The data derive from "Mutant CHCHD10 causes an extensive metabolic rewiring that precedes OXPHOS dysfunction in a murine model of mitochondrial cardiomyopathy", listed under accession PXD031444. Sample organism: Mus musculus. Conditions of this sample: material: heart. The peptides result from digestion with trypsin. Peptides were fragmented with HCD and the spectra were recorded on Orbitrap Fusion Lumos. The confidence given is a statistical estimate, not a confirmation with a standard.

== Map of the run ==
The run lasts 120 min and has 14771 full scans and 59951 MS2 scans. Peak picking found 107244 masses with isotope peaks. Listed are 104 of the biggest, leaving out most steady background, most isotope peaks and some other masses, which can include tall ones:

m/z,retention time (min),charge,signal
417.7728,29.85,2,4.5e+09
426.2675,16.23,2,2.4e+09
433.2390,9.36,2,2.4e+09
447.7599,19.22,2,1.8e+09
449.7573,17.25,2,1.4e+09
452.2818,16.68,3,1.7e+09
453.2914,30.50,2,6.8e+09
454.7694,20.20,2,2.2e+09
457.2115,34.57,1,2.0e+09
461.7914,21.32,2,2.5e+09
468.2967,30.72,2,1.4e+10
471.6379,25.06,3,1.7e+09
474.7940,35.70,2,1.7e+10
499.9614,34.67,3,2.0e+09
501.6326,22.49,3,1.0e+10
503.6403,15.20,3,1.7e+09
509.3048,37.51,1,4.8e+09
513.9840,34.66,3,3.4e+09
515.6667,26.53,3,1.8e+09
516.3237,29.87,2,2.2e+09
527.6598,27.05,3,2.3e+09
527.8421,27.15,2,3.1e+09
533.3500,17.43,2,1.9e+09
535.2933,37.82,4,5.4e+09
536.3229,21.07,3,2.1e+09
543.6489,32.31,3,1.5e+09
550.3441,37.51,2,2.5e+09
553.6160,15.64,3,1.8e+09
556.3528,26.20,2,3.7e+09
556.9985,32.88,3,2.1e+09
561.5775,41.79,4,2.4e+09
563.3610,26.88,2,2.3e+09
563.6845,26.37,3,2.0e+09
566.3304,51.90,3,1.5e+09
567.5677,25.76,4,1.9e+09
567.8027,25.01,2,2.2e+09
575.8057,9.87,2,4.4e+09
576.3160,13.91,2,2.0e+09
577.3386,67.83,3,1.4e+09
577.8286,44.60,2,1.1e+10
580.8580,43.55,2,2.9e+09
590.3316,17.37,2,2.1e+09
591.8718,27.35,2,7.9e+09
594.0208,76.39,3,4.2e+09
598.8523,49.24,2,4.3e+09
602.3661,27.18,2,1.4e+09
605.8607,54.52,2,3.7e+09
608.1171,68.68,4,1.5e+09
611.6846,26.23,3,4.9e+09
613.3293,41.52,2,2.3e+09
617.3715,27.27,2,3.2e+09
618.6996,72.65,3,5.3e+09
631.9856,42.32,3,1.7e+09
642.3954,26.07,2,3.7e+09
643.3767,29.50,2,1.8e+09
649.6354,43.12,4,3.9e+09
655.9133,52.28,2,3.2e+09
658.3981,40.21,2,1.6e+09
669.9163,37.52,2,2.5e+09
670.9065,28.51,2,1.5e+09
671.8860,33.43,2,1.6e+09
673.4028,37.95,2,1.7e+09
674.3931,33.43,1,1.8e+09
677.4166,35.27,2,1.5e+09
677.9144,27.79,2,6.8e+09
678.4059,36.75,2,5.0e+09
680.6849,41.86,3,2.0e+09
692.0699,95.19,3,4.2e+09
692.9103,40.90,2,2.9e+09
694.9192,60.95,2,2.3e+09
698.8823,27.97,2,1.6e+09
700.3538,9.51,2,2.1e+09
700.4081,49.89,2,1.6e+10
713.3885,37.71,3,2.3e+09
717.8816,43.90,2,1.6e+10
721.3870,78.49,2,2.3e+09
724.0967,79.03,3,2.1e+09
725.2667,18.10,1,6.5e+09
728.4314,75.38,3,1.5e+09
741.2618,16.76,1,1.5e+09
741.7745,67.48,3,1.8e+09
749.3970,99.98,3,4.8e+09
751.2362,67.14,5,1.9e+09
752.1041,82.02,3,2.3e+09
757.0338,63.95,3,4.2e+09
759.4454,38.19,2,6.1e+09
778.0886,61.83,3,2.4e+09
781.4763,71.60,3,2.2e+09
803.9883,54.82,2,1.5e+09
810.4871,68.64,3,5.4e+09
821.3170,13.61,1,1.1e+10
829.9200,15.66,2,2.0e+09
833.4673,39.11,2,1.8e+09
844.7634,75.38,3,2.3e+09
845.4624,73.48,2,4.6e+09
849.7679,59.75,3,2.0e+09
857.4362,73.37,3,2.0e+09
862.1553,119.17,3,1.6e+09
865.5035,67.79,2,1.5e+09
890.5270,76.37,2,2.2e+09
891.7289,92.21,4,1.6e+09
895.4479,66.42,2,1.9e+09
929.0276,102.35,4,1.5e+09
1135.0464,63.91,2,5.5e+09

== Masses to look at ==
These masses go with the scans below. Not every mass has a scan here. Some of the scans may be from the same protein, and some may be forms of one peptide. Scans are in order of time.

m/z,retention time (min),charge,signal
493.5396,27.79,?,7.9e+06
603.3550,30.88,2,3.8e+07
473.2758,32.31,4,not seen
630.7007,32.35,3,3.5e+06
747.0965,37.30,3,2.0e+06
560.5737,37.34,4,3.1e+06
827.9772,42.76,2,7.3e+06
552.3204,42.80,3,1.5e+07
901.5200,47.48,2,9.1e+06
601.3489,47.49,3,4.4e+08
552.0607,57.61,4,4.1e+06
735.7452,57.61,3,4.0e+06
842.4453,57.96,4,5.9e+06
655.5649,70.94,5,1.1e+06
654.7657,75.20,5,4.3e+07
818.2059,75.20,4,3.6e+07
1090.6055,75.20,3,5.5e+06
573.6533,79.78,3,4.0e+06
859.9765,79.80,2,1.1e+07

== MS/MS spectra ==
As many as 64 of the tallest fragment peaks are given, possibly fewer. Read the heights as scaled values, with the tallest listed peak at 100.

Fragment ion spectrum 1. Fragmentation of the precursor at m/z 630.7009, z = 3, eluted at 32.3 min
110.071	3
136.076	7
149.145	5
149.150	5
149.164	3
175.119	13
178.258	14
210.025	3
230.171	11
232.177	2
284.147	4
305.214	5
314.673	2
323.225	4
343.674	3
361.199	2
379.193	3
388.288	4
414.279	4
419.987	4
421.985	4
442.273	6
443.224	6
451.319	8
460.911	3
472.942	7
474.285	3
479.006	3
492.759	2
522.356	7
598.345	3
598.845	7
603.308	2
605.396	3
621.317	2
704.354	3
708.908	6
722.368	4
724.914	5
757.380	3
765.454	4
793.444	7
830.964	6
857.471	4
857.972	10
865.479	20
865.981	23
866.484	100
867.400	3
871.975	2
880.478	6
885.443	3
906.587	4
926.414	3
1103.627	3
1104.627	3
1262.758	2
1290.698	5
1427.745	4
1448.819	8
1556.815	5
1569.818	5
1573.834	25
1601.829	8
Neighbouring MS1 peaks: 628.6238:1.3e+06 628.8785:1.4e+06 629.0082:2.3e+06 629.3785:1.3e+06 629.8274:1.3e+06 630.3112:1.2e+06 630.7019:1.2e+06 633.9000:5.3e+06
Identified fragments:
175.12	y1+ +R
361.20	y2+ +W
474.29	y3+ +I
906.59	y4+ +K[TMTpro]
1262.76	y7+ +EQV
1448.82	y9+ +GE
724.91	y9++
442.27	b1+ +[TMTpro]-H
314.67	b3++ +GE
757.38	b4+ +E
379.19	b4++
885.44	b5+ +Q
443.22	b5++
492.76	b6++ +V
708.91	b7++ +K[TMTpro]
765.45	b8++ +I
414.28	a1+
110.07	immonium H
305.21	cleaved tag
Putative peptide: [TMTpro]-HGEEQVK[TMTpro]IWR, probability 99%
Protein: Phosphoglycerate mutase 2 (Pgam2, O70250)

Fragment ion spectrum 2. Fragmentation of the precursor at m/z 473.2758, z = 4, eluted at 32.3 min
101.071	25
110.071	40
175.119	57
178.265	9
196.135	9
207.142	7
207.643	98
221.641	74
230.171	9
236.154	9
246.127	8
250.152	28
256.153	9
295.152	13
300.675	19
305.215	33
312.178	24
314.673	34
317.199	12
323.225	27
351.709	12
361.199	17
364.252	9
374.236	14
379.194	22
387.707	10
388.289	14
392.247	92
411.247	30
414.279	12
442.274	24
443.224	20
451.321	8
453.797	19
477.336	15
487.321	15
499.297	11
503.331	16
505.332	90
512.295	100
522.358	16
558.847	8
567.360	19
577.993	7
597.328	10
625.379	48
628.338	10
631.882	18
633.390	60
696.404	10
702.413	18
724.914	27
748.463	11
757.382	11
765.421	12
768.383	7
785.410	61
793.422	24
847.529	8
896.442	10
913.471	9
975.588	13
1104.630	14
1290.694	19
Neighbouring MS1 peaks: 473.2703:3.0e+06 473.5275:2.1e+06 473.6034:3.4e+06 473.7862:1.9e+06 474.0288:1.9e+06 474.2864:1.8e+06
Same neutral mass as scan 1, in a different charge state and at about the same time. Recurring here: that scan's b1+, b3++, b4+, b4++, b5++, y1+, y2+ and y9++.
Identified fragments:
175.12	y1+ +R
361.20	y2+ +W
453.80	y4++ +K[TMTpro]I
503.33	y5++ +V
567.36	y6++ +Q
631.88	y7++ +E
696.40	y8++ +E
724.91	y9++ +G
442.27	b1+ +[TMTpro]-H
221.64	b1++
499.30	b2+ +G
250.15	b2++
628.34	b3+ +E
314.67	b3++
757.38	b4+ +E
379.19	b4++
443.22	b5++ +Q
558.85	y6-NH3++
414.28	a1+
101.07	immonium Q
110.07	immonium H
305.22	cleaved tag
Putative peptide: [TMTpro]-HGEEQVK[TMTpro]IWR, probability 99%
Protein: Phosphoglycerate mutase 2 (Pgam2, O70250)
Likely co-fragmented peptide: [TMTpro]-SIQC[Carbamidomethyl]LTVHR, 3+, precursor 473.27. Ions: y2+ 312.18, y3+ 411.25, b2+ 505.33, y4+ 512.30, y5+ 625.38, b3+ 633.39, y6+ 785.41, b4+ 793.42, y7+ 913.47

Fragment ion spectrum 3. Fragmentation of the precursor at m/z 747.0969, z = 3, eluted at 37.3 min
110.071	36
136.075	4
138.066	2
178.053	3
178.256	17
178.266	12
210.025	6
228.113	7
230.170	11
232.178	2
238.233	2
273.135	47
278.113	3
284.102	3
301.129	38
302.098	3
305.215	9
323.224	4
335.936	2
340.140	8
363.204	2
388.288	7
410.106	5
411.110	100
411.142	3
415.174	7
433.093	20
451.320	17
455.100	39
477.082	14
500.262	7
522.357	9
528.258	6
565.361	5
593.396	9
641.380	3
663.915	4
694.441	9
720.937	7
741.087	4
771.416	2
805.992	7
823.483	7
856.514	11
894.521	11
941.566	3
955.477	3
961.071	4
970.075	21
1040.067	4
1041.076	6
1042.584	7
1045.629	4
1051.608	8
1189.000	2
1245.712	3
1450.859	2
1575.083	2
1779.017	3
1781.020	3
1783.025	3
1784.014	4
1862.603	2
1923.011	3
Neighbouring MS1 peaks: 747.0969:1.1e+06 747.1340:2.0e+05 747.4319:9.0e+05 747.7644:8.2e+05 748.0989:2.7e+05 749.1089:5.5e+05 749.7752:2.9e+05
Identified fragments:
451.32	y1+ +K[TMTpro]
522.36	y2+ +A
593.40	y3+ +A
694.44	y4+ +T
823.48	y5+ +E
894.52	y6+ +A
663.92	y7++ +K[TMTpro]
720.94	y8++ +N
805.99	y10++ +GL
856.51	y11++ +T
941.57	y13++ +GL
970.08	y14++ +G
1051.61	y15++ +Y
301.13	b2+ +HY
415.17	b4+ +GG
528.26	b5+ +L
961.07	y14-H2O++
340.14	b3-H2O+
273.14	a2+
500.26	a5+
741.09	prec-H2O+++
278.11	internal-YGG
110.07	immonium H
136.08	immonium Y
305.22	cleaved tag
Putative peptide: HYGGLTGLNK[TMTpro]AETAAK[TMTpro], probability 99%
Protein: Phosphoglycerate mutase 2 (Pgam2, O70250) (or a close relative)

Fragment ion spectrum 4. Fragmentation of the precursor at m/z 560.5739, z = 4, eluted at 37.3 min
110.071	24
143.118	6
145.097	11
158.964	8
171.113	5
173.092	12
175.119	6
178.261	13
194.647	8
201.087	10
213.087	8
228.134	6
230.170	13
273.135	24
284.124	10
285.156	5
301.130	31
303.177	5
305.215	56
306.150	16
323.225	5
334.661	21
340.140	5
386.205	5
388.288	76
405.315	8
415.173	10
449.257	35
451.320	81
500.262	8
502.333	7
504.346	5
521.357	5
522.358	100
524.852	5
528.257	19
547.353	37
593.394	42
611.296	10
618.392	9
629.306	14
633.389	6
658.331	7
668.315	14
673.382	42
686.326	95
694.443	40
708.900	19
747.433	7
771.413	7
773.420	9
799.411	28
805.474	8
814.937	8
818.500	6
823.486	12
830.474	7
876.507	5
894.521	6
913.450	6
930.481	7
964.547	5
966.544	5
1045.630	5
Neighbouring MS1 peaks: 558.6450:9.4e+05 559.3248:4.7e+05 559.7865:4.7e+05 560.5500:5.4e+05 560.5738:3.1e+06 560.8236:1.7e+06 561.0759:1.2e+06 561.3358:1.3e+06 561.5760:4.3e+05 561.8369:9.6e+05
The same neutral mass as scan 3, in a different charge state and at about the same time. Shared peaks include scan 3's b4+, b5+, y1+, y2+, y3+, y4+, y5+ and y6+.
Identified fragments:
451.32	y1+ +K[TMTpro]
522.36	y2+ +A
593.39	y3+ +A
694.44	y4+ +T
823.49	y5+ +E
894.52	y6+ +A
301.13	b2+ +HY
415.17	b4+ +GG
528.26	b5+ +L
629.31	b6+ +T
686.33	b7+ +G
799.41	b8+ +L
913.45	b9+ +N
673.38	b10++ +K[TMTpro]
449.26	b10+++
708.90	b11++ +A
773.42	b12++ +E
504.35	y2-H2O+
805.47	y5-H2O+
876.51	y6-H2O+
340.14	b3-H2O+
611.30	b6-H2O+
306.15	b6-H2O++
668.32	b7-H2O+
334.66	b7-H2O++
814.94	b13-H2O++
273.14	a2+
500.26	a5+
658.33	a7+
771.41	a8+
143.12	internal-GL-CO
145.10	internal-TA-CO
171.11	internal-GL
173.09	internal-TA
201.09	internal-AE
228.13	internal-LN
285.16	internal-GLN
386.21	internal-TGLN
547.35	internal-NK[TMTpro]
618.39	internal-NK[TMTpro]A
633.39	internal-K[TMTpro]AE
747.43	internal-NK[TMTpro]AE
110.07	immonium H
305.22	cleaved tag
Putative peptide: HYGGLTGLNK[TMTpro]AETAAK[TMTpro], probability 99%
Protein: Phosphoglycerate mutase 2 (Pgam2, O70250) (or a close relative)

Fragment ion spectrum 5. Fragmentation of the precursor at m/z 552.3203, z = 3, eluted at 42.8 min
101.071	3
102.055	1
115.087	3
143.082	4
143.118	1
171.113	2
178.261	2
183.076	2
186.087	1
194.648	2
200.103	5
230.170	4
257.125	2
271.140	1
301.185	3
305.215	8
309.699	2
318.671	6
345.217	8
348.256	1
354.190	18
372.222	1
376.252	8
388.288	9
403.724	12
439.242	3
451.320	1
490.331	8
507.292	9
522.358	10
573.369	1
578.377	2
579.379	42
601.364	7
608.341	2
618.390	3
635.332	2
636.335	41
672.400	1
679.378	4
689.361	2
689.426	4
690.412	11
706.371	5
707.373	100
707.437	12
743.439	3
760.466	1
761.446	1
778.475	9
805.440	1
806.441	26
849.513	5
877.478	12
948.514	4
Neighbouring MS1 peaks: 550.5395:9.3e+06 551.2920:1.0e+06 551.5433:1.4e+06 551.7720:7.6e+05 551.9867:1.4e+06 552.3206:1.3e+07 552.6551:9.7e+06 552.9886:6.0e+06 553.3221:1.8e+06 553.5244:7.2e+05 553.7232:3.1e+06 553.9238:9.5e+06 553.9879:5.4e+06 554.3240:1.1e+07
Identified fragments:
522.36	y2+ +K[TMTpro]A
579.38	y3+ +G
707.44	y4+ +Q
778.48	y5+ +A
849.51	y6+ +A
376.25	b1+ +[TMTpro]-A
507.29	b2+ +M
636.34	b3+ +E
707.37	b4+ +A
806.44	b5+ +V
877.48	b6+ +A
948.51	b7+ +A
689.43	y4-H2O+
690.41	y4-NH3+
761.45	y5-NH3+
689.36	b4-H2O+
348.26	a1+
608.34	a3+
679.38	a4+
115.09	internal-AA-CO
143.08	internal-AA
143.12	internal-AV-CO
171.11	internal-AV
186.09	internal-QG
200.10	internal-AQ
257.13	internal-AQG
271.14	internal-AAQ
490.33	internal-GK[TMTpro]
618.39	internal-QGK[TMTpro]
101.07	immonium Q
102.06	immonium E
305.22	cleaved tag
Putative peptide: [TMTpro]-AMEAVAAQGK[TMTpro]A, probability 99%
Protein: Phosphoglycerate mutase 2 (Pgam2, O70250)

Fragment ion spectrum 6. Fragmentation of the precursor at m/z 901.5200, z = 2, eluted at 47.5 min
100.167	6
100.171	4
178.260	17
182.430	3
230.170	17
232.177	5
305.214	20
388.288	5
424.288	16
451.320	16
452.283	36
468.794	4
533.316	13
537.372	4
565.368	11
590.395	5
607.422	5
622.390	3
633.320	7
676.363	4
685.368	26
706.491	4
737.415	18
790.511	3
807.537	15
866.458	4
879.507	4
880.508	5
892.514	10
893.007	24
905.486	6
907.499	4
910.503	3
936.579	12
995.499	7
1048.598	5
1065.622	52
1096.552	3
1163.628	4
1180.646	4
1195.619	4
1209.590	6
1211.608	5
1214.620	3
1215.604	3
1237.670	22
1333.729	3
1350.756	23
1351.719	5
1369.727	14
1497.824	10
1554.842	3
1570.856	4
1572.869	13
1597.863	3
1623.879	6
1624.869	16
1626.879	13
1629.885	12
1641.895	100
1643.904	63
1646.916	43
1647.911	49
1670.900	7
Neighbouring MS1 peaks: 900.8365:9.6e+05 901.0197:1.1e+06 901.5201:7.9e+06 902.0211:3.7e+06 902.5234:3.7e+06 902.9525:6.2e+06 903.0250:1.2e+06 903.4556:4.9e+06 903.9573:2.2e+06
Identified fragments:
451.32	y1+ +K[TMTpro]
607.42	y2+ +R
706.49	y3+ +V
807.54	y4+ +T
936.58	y5+ +E
468.79	y5++
1065.62	y6+ +E
533.32	y6++
1180.65	y7+ +D
1237.67	y8+ +G
1350.76	y9+ +L
452.28	b1+ +[TMTpro]-F
565.37	b2+ +L
622.39	b3+ +G
737.42	b4+ +D
866.46	b5+ +E
995.50	b6+ +E
1096.55	b7+ +T
1195.62	b8+ +V
1351.72	b9+ +R
676.36	b9++
590.40	y2-NH3+
790.51	y4-NH3+
1048.60	y6-NH3+
1163.63	y7-NH3+
424.29	a1+
537.37	a2+
892.51	prec-H2O++
893.01	prec-NH3++
305.21	cleaved tag
Putative peptide: [TMTpro]-FLGDEETVRK[TMTpro], probability 99%
Protein: Phosphoglycerate mutase 2 (Pgam2, O70250) (or a close relative)

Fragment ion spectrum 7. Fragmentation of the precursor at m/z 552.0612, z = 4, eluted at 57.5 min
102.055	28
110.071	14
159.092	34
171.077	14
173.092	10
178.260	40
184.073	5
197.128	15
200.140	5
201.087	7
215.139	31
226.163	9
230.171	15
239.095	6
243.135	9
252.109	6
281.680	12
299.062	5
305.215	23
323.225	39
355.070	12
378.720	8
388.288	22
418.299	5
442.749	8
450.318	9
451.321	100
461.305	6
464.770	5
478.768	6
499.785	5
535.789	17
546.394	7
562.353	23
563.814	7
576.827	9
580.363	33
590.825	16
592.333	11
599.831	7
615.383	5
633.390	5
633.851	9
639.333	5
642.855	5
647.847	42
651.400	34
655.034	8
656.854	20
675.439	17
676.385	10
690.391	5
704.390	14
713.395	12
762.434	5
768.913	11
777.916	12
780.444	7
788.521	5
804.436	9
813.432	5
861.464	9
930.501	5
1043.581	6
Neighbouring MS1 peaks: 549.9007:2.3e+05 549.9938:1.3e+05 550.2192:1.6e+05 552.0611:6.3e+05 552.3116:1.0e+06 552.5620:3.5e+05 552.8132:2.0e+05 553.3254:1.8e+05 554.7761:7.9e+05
Identified fragments:
451.32	y1+ +K[TMTpro]
226.16	y1++
580.36	y2+ +E
651.40	y3+ +A
780.44	y4+ +E
599.83	b7++
656.85	b8++ +N
713.40	b9++ +L
777.92	b10++ +E
813.43	b11++ +A
562.35	y2-H2O+
281.68	y2-H2O++
633.39	y3-H2O+
762.43	y4-H2O+
563.81	y7-H2O++
930.50	b5-H2O+
1043.58	b6-H2O+
590.83	b7-H2O++
647.85	b8-H2O++
704.39	b9-H2O++
768.91	b10-H2O++
804.44	b11-H2O++
173.09	internal-EA-CO
201.09	internal-EA
215.14	internal-LE-CO
243.14	internal-LE
252.11	internal-HN
102.06	immonium E
110.07	immonium H
159.09	immonium W
305.22	cleaved tag
Putative peptide: [TMTpro]-ELWQSIHNLEAEK[TMTpro], probability 99%
Protein: Troponin T, cardiac muscle (Tnnt2, P50752)

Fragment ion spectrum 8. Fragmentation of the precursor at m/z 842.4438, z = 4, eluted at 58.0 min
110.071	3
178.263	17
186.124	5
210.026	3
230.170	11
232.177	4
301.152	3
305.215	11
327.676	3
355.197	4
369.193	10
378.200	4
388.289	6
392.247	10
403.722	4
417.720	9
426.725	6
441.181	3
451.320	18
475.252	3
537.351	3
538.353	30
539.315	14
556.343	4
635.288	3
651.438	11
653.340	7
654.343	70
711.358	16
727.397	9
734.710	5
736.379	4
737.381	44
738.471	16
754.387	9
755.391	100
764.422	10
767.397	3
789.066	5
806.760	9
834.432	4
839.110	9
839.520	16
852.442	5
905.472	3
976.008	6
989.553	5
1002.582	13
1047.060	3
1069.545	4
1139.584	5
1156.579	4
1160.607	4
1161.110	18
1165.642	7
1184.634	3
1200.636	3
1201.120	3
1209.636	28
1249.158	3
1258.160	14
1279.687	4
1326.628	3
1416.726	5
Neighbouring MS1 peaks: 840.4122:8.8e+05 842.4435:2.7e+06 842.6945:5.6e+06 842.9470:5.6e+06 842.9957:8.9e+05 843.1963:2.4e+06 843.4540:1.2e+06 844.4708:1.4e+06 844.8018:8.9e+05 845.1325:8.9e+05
Identified fragments:
451.32	y1+ +K[TMTpro]
538.35	y2+ +S
651.44	y3+ +I
738.47	y4+ +S
839.52	y5+ +T
1002.58	y6+ +Y
1165.64	y7+ +Y
1279.69	y8+ +N
989.55	y11++ +EK[TMTpro]H
1047.06	y12++ +D
1161.11	y14++ +PM
1209.64	y15++ +P
806.76	y15+++
1258.16	y16++ +P
839.11	y16+++
392.25	b1+ +[TMTpro]-S
539.32	b2+ +F
654.34	b3+ +D
755.39	b4+ +T
852.44	b5+ +P
976.01	b12++
734.71	b14+++ +HN
789.07	b15+++ +Y
1200.64	y15-H2O++
1201.12	y15-NH3++
1249.16	y16-H2O++
737.38	b4-H2O+
834.43	b5-H2O+
727.40	a4+
441.18	internal-NYY
635.29	internal-PPPPMD
905.47	internal-PMDEK[TMTpro]
110.07	immonium H
305.22	cleaved tag
Putative peptide: [TMTpro]-SFDTPPPPMDEK[TMTpro]HNYYTSISK[TMTpro], probability 99%
Protein: Phosphoglycerate mutase 2 (Pgam2, O70250)

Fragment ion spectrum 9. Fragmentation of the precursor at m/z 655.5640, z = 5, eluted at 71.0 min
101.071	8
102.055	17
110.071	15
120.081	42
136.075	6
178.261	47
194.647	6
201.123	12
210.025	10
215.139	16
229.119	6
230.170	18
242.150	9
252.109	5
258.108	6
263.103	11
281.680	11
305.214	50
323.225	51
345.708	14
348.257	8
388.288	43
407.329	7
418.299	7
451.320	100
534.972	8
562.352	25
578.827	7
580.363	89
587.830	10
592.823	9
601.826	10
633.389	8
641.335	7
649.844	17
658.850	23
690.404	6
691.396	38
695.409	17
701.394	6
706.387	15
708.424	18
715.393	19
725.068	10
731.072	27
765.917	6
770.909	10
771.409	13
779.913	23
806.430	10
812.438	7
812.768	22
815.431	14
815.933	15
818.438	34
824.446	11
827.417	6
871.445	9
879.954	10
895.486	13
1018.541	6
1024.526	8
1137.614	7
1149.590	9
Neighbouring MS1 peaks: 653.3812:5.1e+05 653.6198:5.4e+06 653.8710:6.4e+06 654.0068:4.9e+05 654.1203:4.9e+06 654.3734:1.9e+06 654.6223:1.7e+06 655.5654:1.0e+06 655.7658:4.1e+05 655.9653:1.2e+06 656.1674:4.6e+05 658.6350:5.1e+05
Identified fragments:
451.32	y1+ +K[TMTpro]
580.36	y2+ +E
708.42	y3+ +Q
691.40	y12+++
601.83	b7++
658.85	b8++ +N
715.39	b9++ +L
779.91	b10++ +E
815.43	b11++ +A
879.95	b12++ +E
731.07	b13+++ +K[TMTpro]
818.44	b15+++ +FD
562.35	y2-H2O+
281.68	y2-H2O++
690.40	y3-H2O+
345.71	y3-H2O++
592.82	b7-H2O++
649.84	b8-H2O++
706.39	b9-H2O++
770.91	b10-H2O++
806.43	b11-H2O++
871.45	b12-NH3++
201.12	internal-SI
229.12	internal-DL
242.15	internal-LQ
252.11	internal-HN
258.11	internal-QE
263.10	internal-FD
633.39	internal-AEK[TMTpro]
695.41	internal-K[TMTpro]FD
824.45	internal-EK[TMTpro]FD
101.07	immonium Q
102.06	immonium E
110.07	immonium H
120.08	immonium F
305.21	cleaved tag
771.41	b10-H2O++ isotope
815.93	b11++ isotope
Putative peptide: [TMTpro]-ELW[Trp->Kynurenin]QSIHNLEAEK[TMTpro]FDLQEK[TMTpro], probability 80%
Protein: Troponin T, cardiac muscle (Tnnt2, P50752), if the peptide is right

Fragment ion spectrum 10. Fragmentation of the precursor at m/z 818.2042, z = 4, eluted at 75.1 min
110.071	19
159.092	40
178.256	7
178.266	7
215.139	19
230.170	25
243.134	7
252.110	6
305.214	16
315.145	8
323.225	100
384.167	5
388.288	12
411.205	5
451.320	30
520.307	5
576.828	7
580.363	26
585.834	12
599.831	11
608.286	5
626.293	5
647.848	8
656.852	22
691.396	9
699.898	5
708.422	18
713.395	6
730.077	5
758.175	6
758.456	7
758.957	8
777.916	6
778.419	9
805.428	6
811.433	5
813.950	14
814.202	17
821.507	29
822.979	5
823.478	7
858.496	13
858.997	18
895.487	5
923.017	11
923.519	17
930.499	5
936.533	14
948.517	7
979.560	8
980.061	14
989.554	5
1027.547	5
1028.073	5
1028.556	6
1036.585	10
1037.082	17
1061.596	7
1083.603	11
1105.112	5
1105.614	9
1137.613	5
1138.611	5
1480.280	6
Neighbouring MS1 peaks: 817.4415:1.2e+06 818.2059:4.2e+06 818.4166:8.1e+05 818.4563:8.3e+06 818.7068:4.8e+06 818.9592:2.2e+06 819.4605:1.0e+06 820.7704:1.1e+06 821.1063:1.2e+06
Against scan 7, this peptide measures about 1064.57 Da heavier. The peaks in common include scan 7's b7++, b8++, b9++, b10++, y1+ and y2+. Shifted by that mass, divided by the ion's charge: scan 7's y1++ to 758.46 (y7++ here).
Identified fragments:
451.32	y1+ +K[TMTpro]
580.36	y2+ +E
708.42	y3+ +Q
821.51	y4+ +L
936.53	y5+ +D
1083.60	y6+ +F
758.46	y7++ +K[TMTpro]
822.98	y8++ +E
858.50	y9++ +A
923.02	y10++ +E
979.56	y11++ +L
1036.59	y12++ +N
691.40	y12+++
1105.11	y13++ +H
948.52	b5+
1061.60	b6+ +I
599.83	b7++ +H
656.85	b8++ +N
713.40	b9++ +L
777.92	b10++ +E
1028.07	y12-NH3++
930.50	b5-H2O+
647.85	b8-H2O++
813.95	prec-NH3++++
215.14	internal-LE-CO
243.13	internal-LE
252.11	internal-HN
315.15	internal-WQ
110.07	immonium H
159.09	immonium W
305.21	cleaved tag
758.96	y7++ isotope
778.42	b10++ isotope
814.20	prec-NH3++++ isotope
823.48	y8++ isotope
859.00	y9++ isotope
923.52	y10++ isotope
980.06	y11++ isotope
1037.08	y12++ isotope
1105.61	y13++ isotope
Putative peptide: [TMTpro]-ELWQSIHNLEAEK[TMTpro]FDLQEK[TMTpro], probability 99%
Protein: Troponin T, cardiac muscle (Tnnt2, P50752)

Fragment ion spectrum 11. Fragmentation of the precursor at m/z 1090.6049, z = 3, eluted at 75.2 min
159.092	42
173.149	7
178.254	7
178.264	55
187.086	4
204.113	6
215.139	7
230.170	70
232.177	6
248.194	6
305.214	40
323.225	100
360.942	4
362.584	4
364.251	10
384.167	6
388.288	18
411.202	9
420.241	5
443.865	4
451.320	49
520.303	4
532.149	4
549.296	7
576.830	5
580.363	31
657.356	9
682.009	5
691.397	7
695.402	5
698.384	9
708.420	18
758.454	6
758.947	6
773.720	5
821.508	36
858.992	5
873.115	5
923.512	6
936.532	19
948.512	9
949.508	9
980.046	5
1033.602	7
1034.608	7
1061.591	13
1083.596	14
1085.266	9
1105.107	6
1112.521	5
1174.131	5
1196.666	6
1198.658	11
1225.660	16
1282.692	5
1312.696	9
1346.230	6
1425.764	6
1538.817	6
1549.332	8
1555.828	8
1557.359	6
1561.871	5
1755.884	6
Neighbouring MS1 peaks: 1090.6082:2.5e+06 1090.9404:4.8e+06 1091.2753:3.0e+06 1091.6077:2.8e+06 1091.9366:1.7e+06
The same neutral mass as scan 10, in a different charge state and at about the same time. Shared peaks include scan 10's y1+, y2+, y3+, y4+, y5+, y6+, y7++ and y13++.
Identified fragments:
451.32	y1+ +K[TMTpro]
580.36	y2+ +E
708.42	y3+ +Q
821.51	y4+ +L
936.53	y5+ +D
1083.60	y6+ +F
758.45	y7++ +K[TMTpro]
1105.11	y13++
948.51	b5+
1061.59	b6+ +I
1198.66	b7+ +H
1312.70	b8+ +N
691.40	y3-NH3+
1033.60	a6+
695.40	internal-K[TMTpro]FD
159.09	immonium W
305.21	cleaved tag
949.51	b5+ isotope
1034.61	a6+ isotope
Putative peptide: [TMTpro]-ELWQSIHNLEAEK[TMTpro]FDLQEK[TMTpro], probability 99%
Protein: Troponin T, cardiac muscle (Tnnt2, P50752)

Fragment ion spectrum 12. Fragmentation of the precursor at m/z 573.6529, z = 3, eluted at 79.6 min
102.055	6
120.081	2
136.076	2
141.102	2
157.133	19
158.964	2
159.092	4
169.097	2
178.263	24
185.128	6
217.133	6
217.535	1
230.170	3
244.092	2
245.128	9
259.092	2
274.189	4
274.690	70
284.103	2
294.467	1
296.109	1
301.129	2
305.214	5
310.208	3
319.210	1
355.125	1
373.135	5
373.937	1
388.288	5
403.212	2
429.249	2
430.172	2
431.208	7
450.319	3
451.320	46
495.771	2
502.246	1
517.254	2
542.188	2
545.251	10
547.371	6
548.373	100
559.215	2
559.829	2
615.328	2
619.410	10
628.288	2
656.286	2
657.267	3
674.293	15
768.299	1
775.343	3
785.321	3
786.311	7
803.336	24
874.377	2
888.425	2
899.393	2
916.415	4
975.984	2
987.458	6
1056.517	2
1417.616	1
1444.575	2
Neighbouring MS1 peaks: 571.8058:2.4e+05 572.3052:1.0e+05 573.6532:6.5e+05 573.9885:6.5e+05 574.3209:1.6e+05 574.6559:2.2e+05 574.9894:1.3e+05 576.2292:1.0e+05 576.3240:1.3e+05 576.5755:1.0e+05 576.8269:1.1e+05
Identified fragments:
451.32	y1+ +K[TMTpro]
548.37	y2+ +P
274.69	y2++
619.41	y3+ +A
310.21	y3++
185.13	b2+ +AL
429.25	b4+ +PF
615.33	b5+ +W
987.46	b8+ +NEE
157.13	a2+
141.10	internal-AP-CO
169.10	internal-AP
217.13	internal-PF-CO
244.09	internal-NE
245.13	internal-PF
259.09	internal-EE
301.13	internal-WN
355.13	internal-NEE-H2O
373.14	internal-NEE
430.17	internal-WNE
431.21	internal-PFW
545.25	internal-PFWN
559.22	internal-WNEE
674.29	internal-PFWNE
803.34	internal-PFWNEE
102.06	immonium E
120.08	immonium F
159.09	immonium W
305.21	cleaved tag
Putative peptide: ALPFWNEEIAPK[TMTpro], probability 99%
Protein: Phosphoglycerate mutase 2 (Pgam2, O70250)

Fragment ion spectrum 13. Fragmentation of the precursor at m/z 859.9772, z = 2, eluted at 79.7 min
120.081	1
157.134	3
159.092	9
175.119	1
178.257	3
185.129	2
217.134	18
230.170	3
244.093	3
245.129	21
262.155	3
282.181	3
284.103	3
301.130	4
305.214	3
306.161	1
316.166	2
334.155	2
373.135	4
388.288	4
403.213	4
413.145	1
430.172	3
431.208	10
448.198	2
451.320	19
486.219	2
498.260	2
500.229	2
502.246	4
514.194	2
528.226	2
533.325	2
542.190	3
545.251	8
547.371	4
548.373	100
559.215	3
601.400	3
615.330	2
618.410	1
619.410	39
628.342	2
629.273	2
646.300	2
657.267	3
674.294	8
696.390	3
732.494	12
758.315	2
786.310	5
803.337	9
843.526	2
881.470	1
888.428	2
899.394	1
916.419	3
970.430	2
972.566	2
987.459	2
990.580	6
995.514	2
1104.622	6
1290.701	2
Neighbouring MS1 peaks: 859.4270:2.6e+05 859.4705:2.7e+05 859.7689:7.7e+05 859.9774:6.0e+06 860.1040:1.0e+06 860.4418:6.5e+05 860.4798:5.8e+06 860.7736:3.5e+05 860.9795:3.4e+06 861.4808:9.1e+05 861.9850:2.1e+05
Same neutral mass as scan 12, at another charge and at about the same time. Shared peaks include that scan's b2+, b5+, b8+, y1+, y2+ and y3+.
Identified fragments:
451.32	y1+ +K[TMTpro]
548.37	y2+ +P
619.41	y3+ +A
732.49	y4+ +I
990.58	y6+ +EE
1104.62	y7+ +N
1290.70	y8+ +W
185.13	b2+ +AL
282.18	b3+ +P
615.33	b5+ +FW
987.46	b8+ +NEE
601.40	y3-H2O+
843.53	y5-H2O+
972.57	y6-H2O+
970.43	b8-NH3+
157.13	a2+
217.13	internal-PF-CO
244.09	internal-NE
245.13	internal-PF
301.13	internal-WN
306.16	internal-FW-CO
334.16	internal-FW
373.14	internal-NEE
430.17	internal-WNE
431.21	internal-PFW
448.20	internal-FWN
486.22	internal-NEEI
545.25	internal-PFWN
559.22	internal-WNEE
674.29	internal-PFWNE
803.34	internal-PFWNEE
120.08	immonium F
159.09	immonium W
305.21	cleaved tag
Putative peptide: ALPFWNEEIAPK[TMTpro], probability 99%
Protein: Phosphoglycerate mutase 2 (Pgam2, O70250)

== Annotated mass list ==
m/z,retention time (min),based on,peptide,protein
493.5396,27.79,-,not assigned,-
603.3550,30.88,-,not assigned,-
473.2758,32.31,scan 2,[TMTpro]-HGEEQVK[TMTpro]IWR,Pgam2
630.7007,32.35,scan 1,[TMTpro]-HGEEQVK[TMTpro]IWR,Pgam2
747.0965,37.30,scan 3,HYGGLTGLNK[TMTpro]AETAAK[TMTpro],Pgam2 (or a close relative)
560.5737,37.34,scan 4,HYGGLTGLNK[TMTpro]AETAAK[TMTpro],Pgam2 (or a close relative)
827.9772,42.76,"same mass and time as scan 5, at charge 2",[TMTpro]-AMEAVAAQGK[TMTpro]A,Pgam2
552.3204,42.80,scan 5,[TMTpro]-AMEAVAAQGK[TMTpro]A,Pgam2
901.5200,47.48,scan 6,[TMTpro]-FLGDEETVRK[TMTpro],Pgam2 (or a close relative)
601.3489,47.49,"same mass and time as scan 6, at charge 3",[TMTpro]-FLGDEETVRK[TMTpro],Pgam2 (or a close relative)
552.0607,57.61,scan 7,[TMTpro]-ELWQSIHNLEAEK[TMTpro],Tnnt2
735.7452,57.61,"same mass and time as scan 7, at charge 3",[TMTpro]-ELWQSIHNLEAEK[TMTpro],Tnnt2
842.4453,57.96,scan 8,[TMTpro]-SFDTPPPPMDEK[TMTpro]HNYYTSISK[TMTpro],Pgam2
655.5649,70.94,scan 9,[TMTpro]-ELW[Trp->Kynurenin]QSIHNLEAEK[TMTpro]FDLQEK[TMTpro] (uncertain),"Tnnt2, if the peptide is right"
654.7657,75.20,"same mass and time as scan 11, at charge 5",[TMTpro]-ELWQSIHNLEAEK[TMTpro]FDLQEK[TMTpro],Tnnt2
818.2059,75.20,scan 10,[TMTpro]-ELWQSIHNLEAEK[TMTpro]FDLQEK[TMTpro],Tnnt2
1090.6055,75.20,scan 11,[TMTpro]-ELWQSIHNLEAEK[TMTpro]FDLQEK[TMTpro],Tnnt2
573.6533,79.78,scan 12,ALPFWNEEIAPK[TMTpro],Pgam2
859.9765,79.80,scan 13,ALPFWNEEIAPK[TMTpro],Pgam2

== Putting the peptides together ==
- Scans 1, 2, 3, 4, 5, 6, 8, 12 and 13: 6 peptides of Phosphoglycerate mutase 2 (Pgam2, O70250). These scans cover residues 91-116, 118-138, 163-174 and 232-252 of its 253 residues. 2 of the peptides could also come from a close relative.
- Scans 7, 10 and 11: 2 peptides of Troponin T, cardiac muscle (Tnnt2, P50752). These scans cover residues 248-266 of its 301 residues. Scan 9 may belong here too.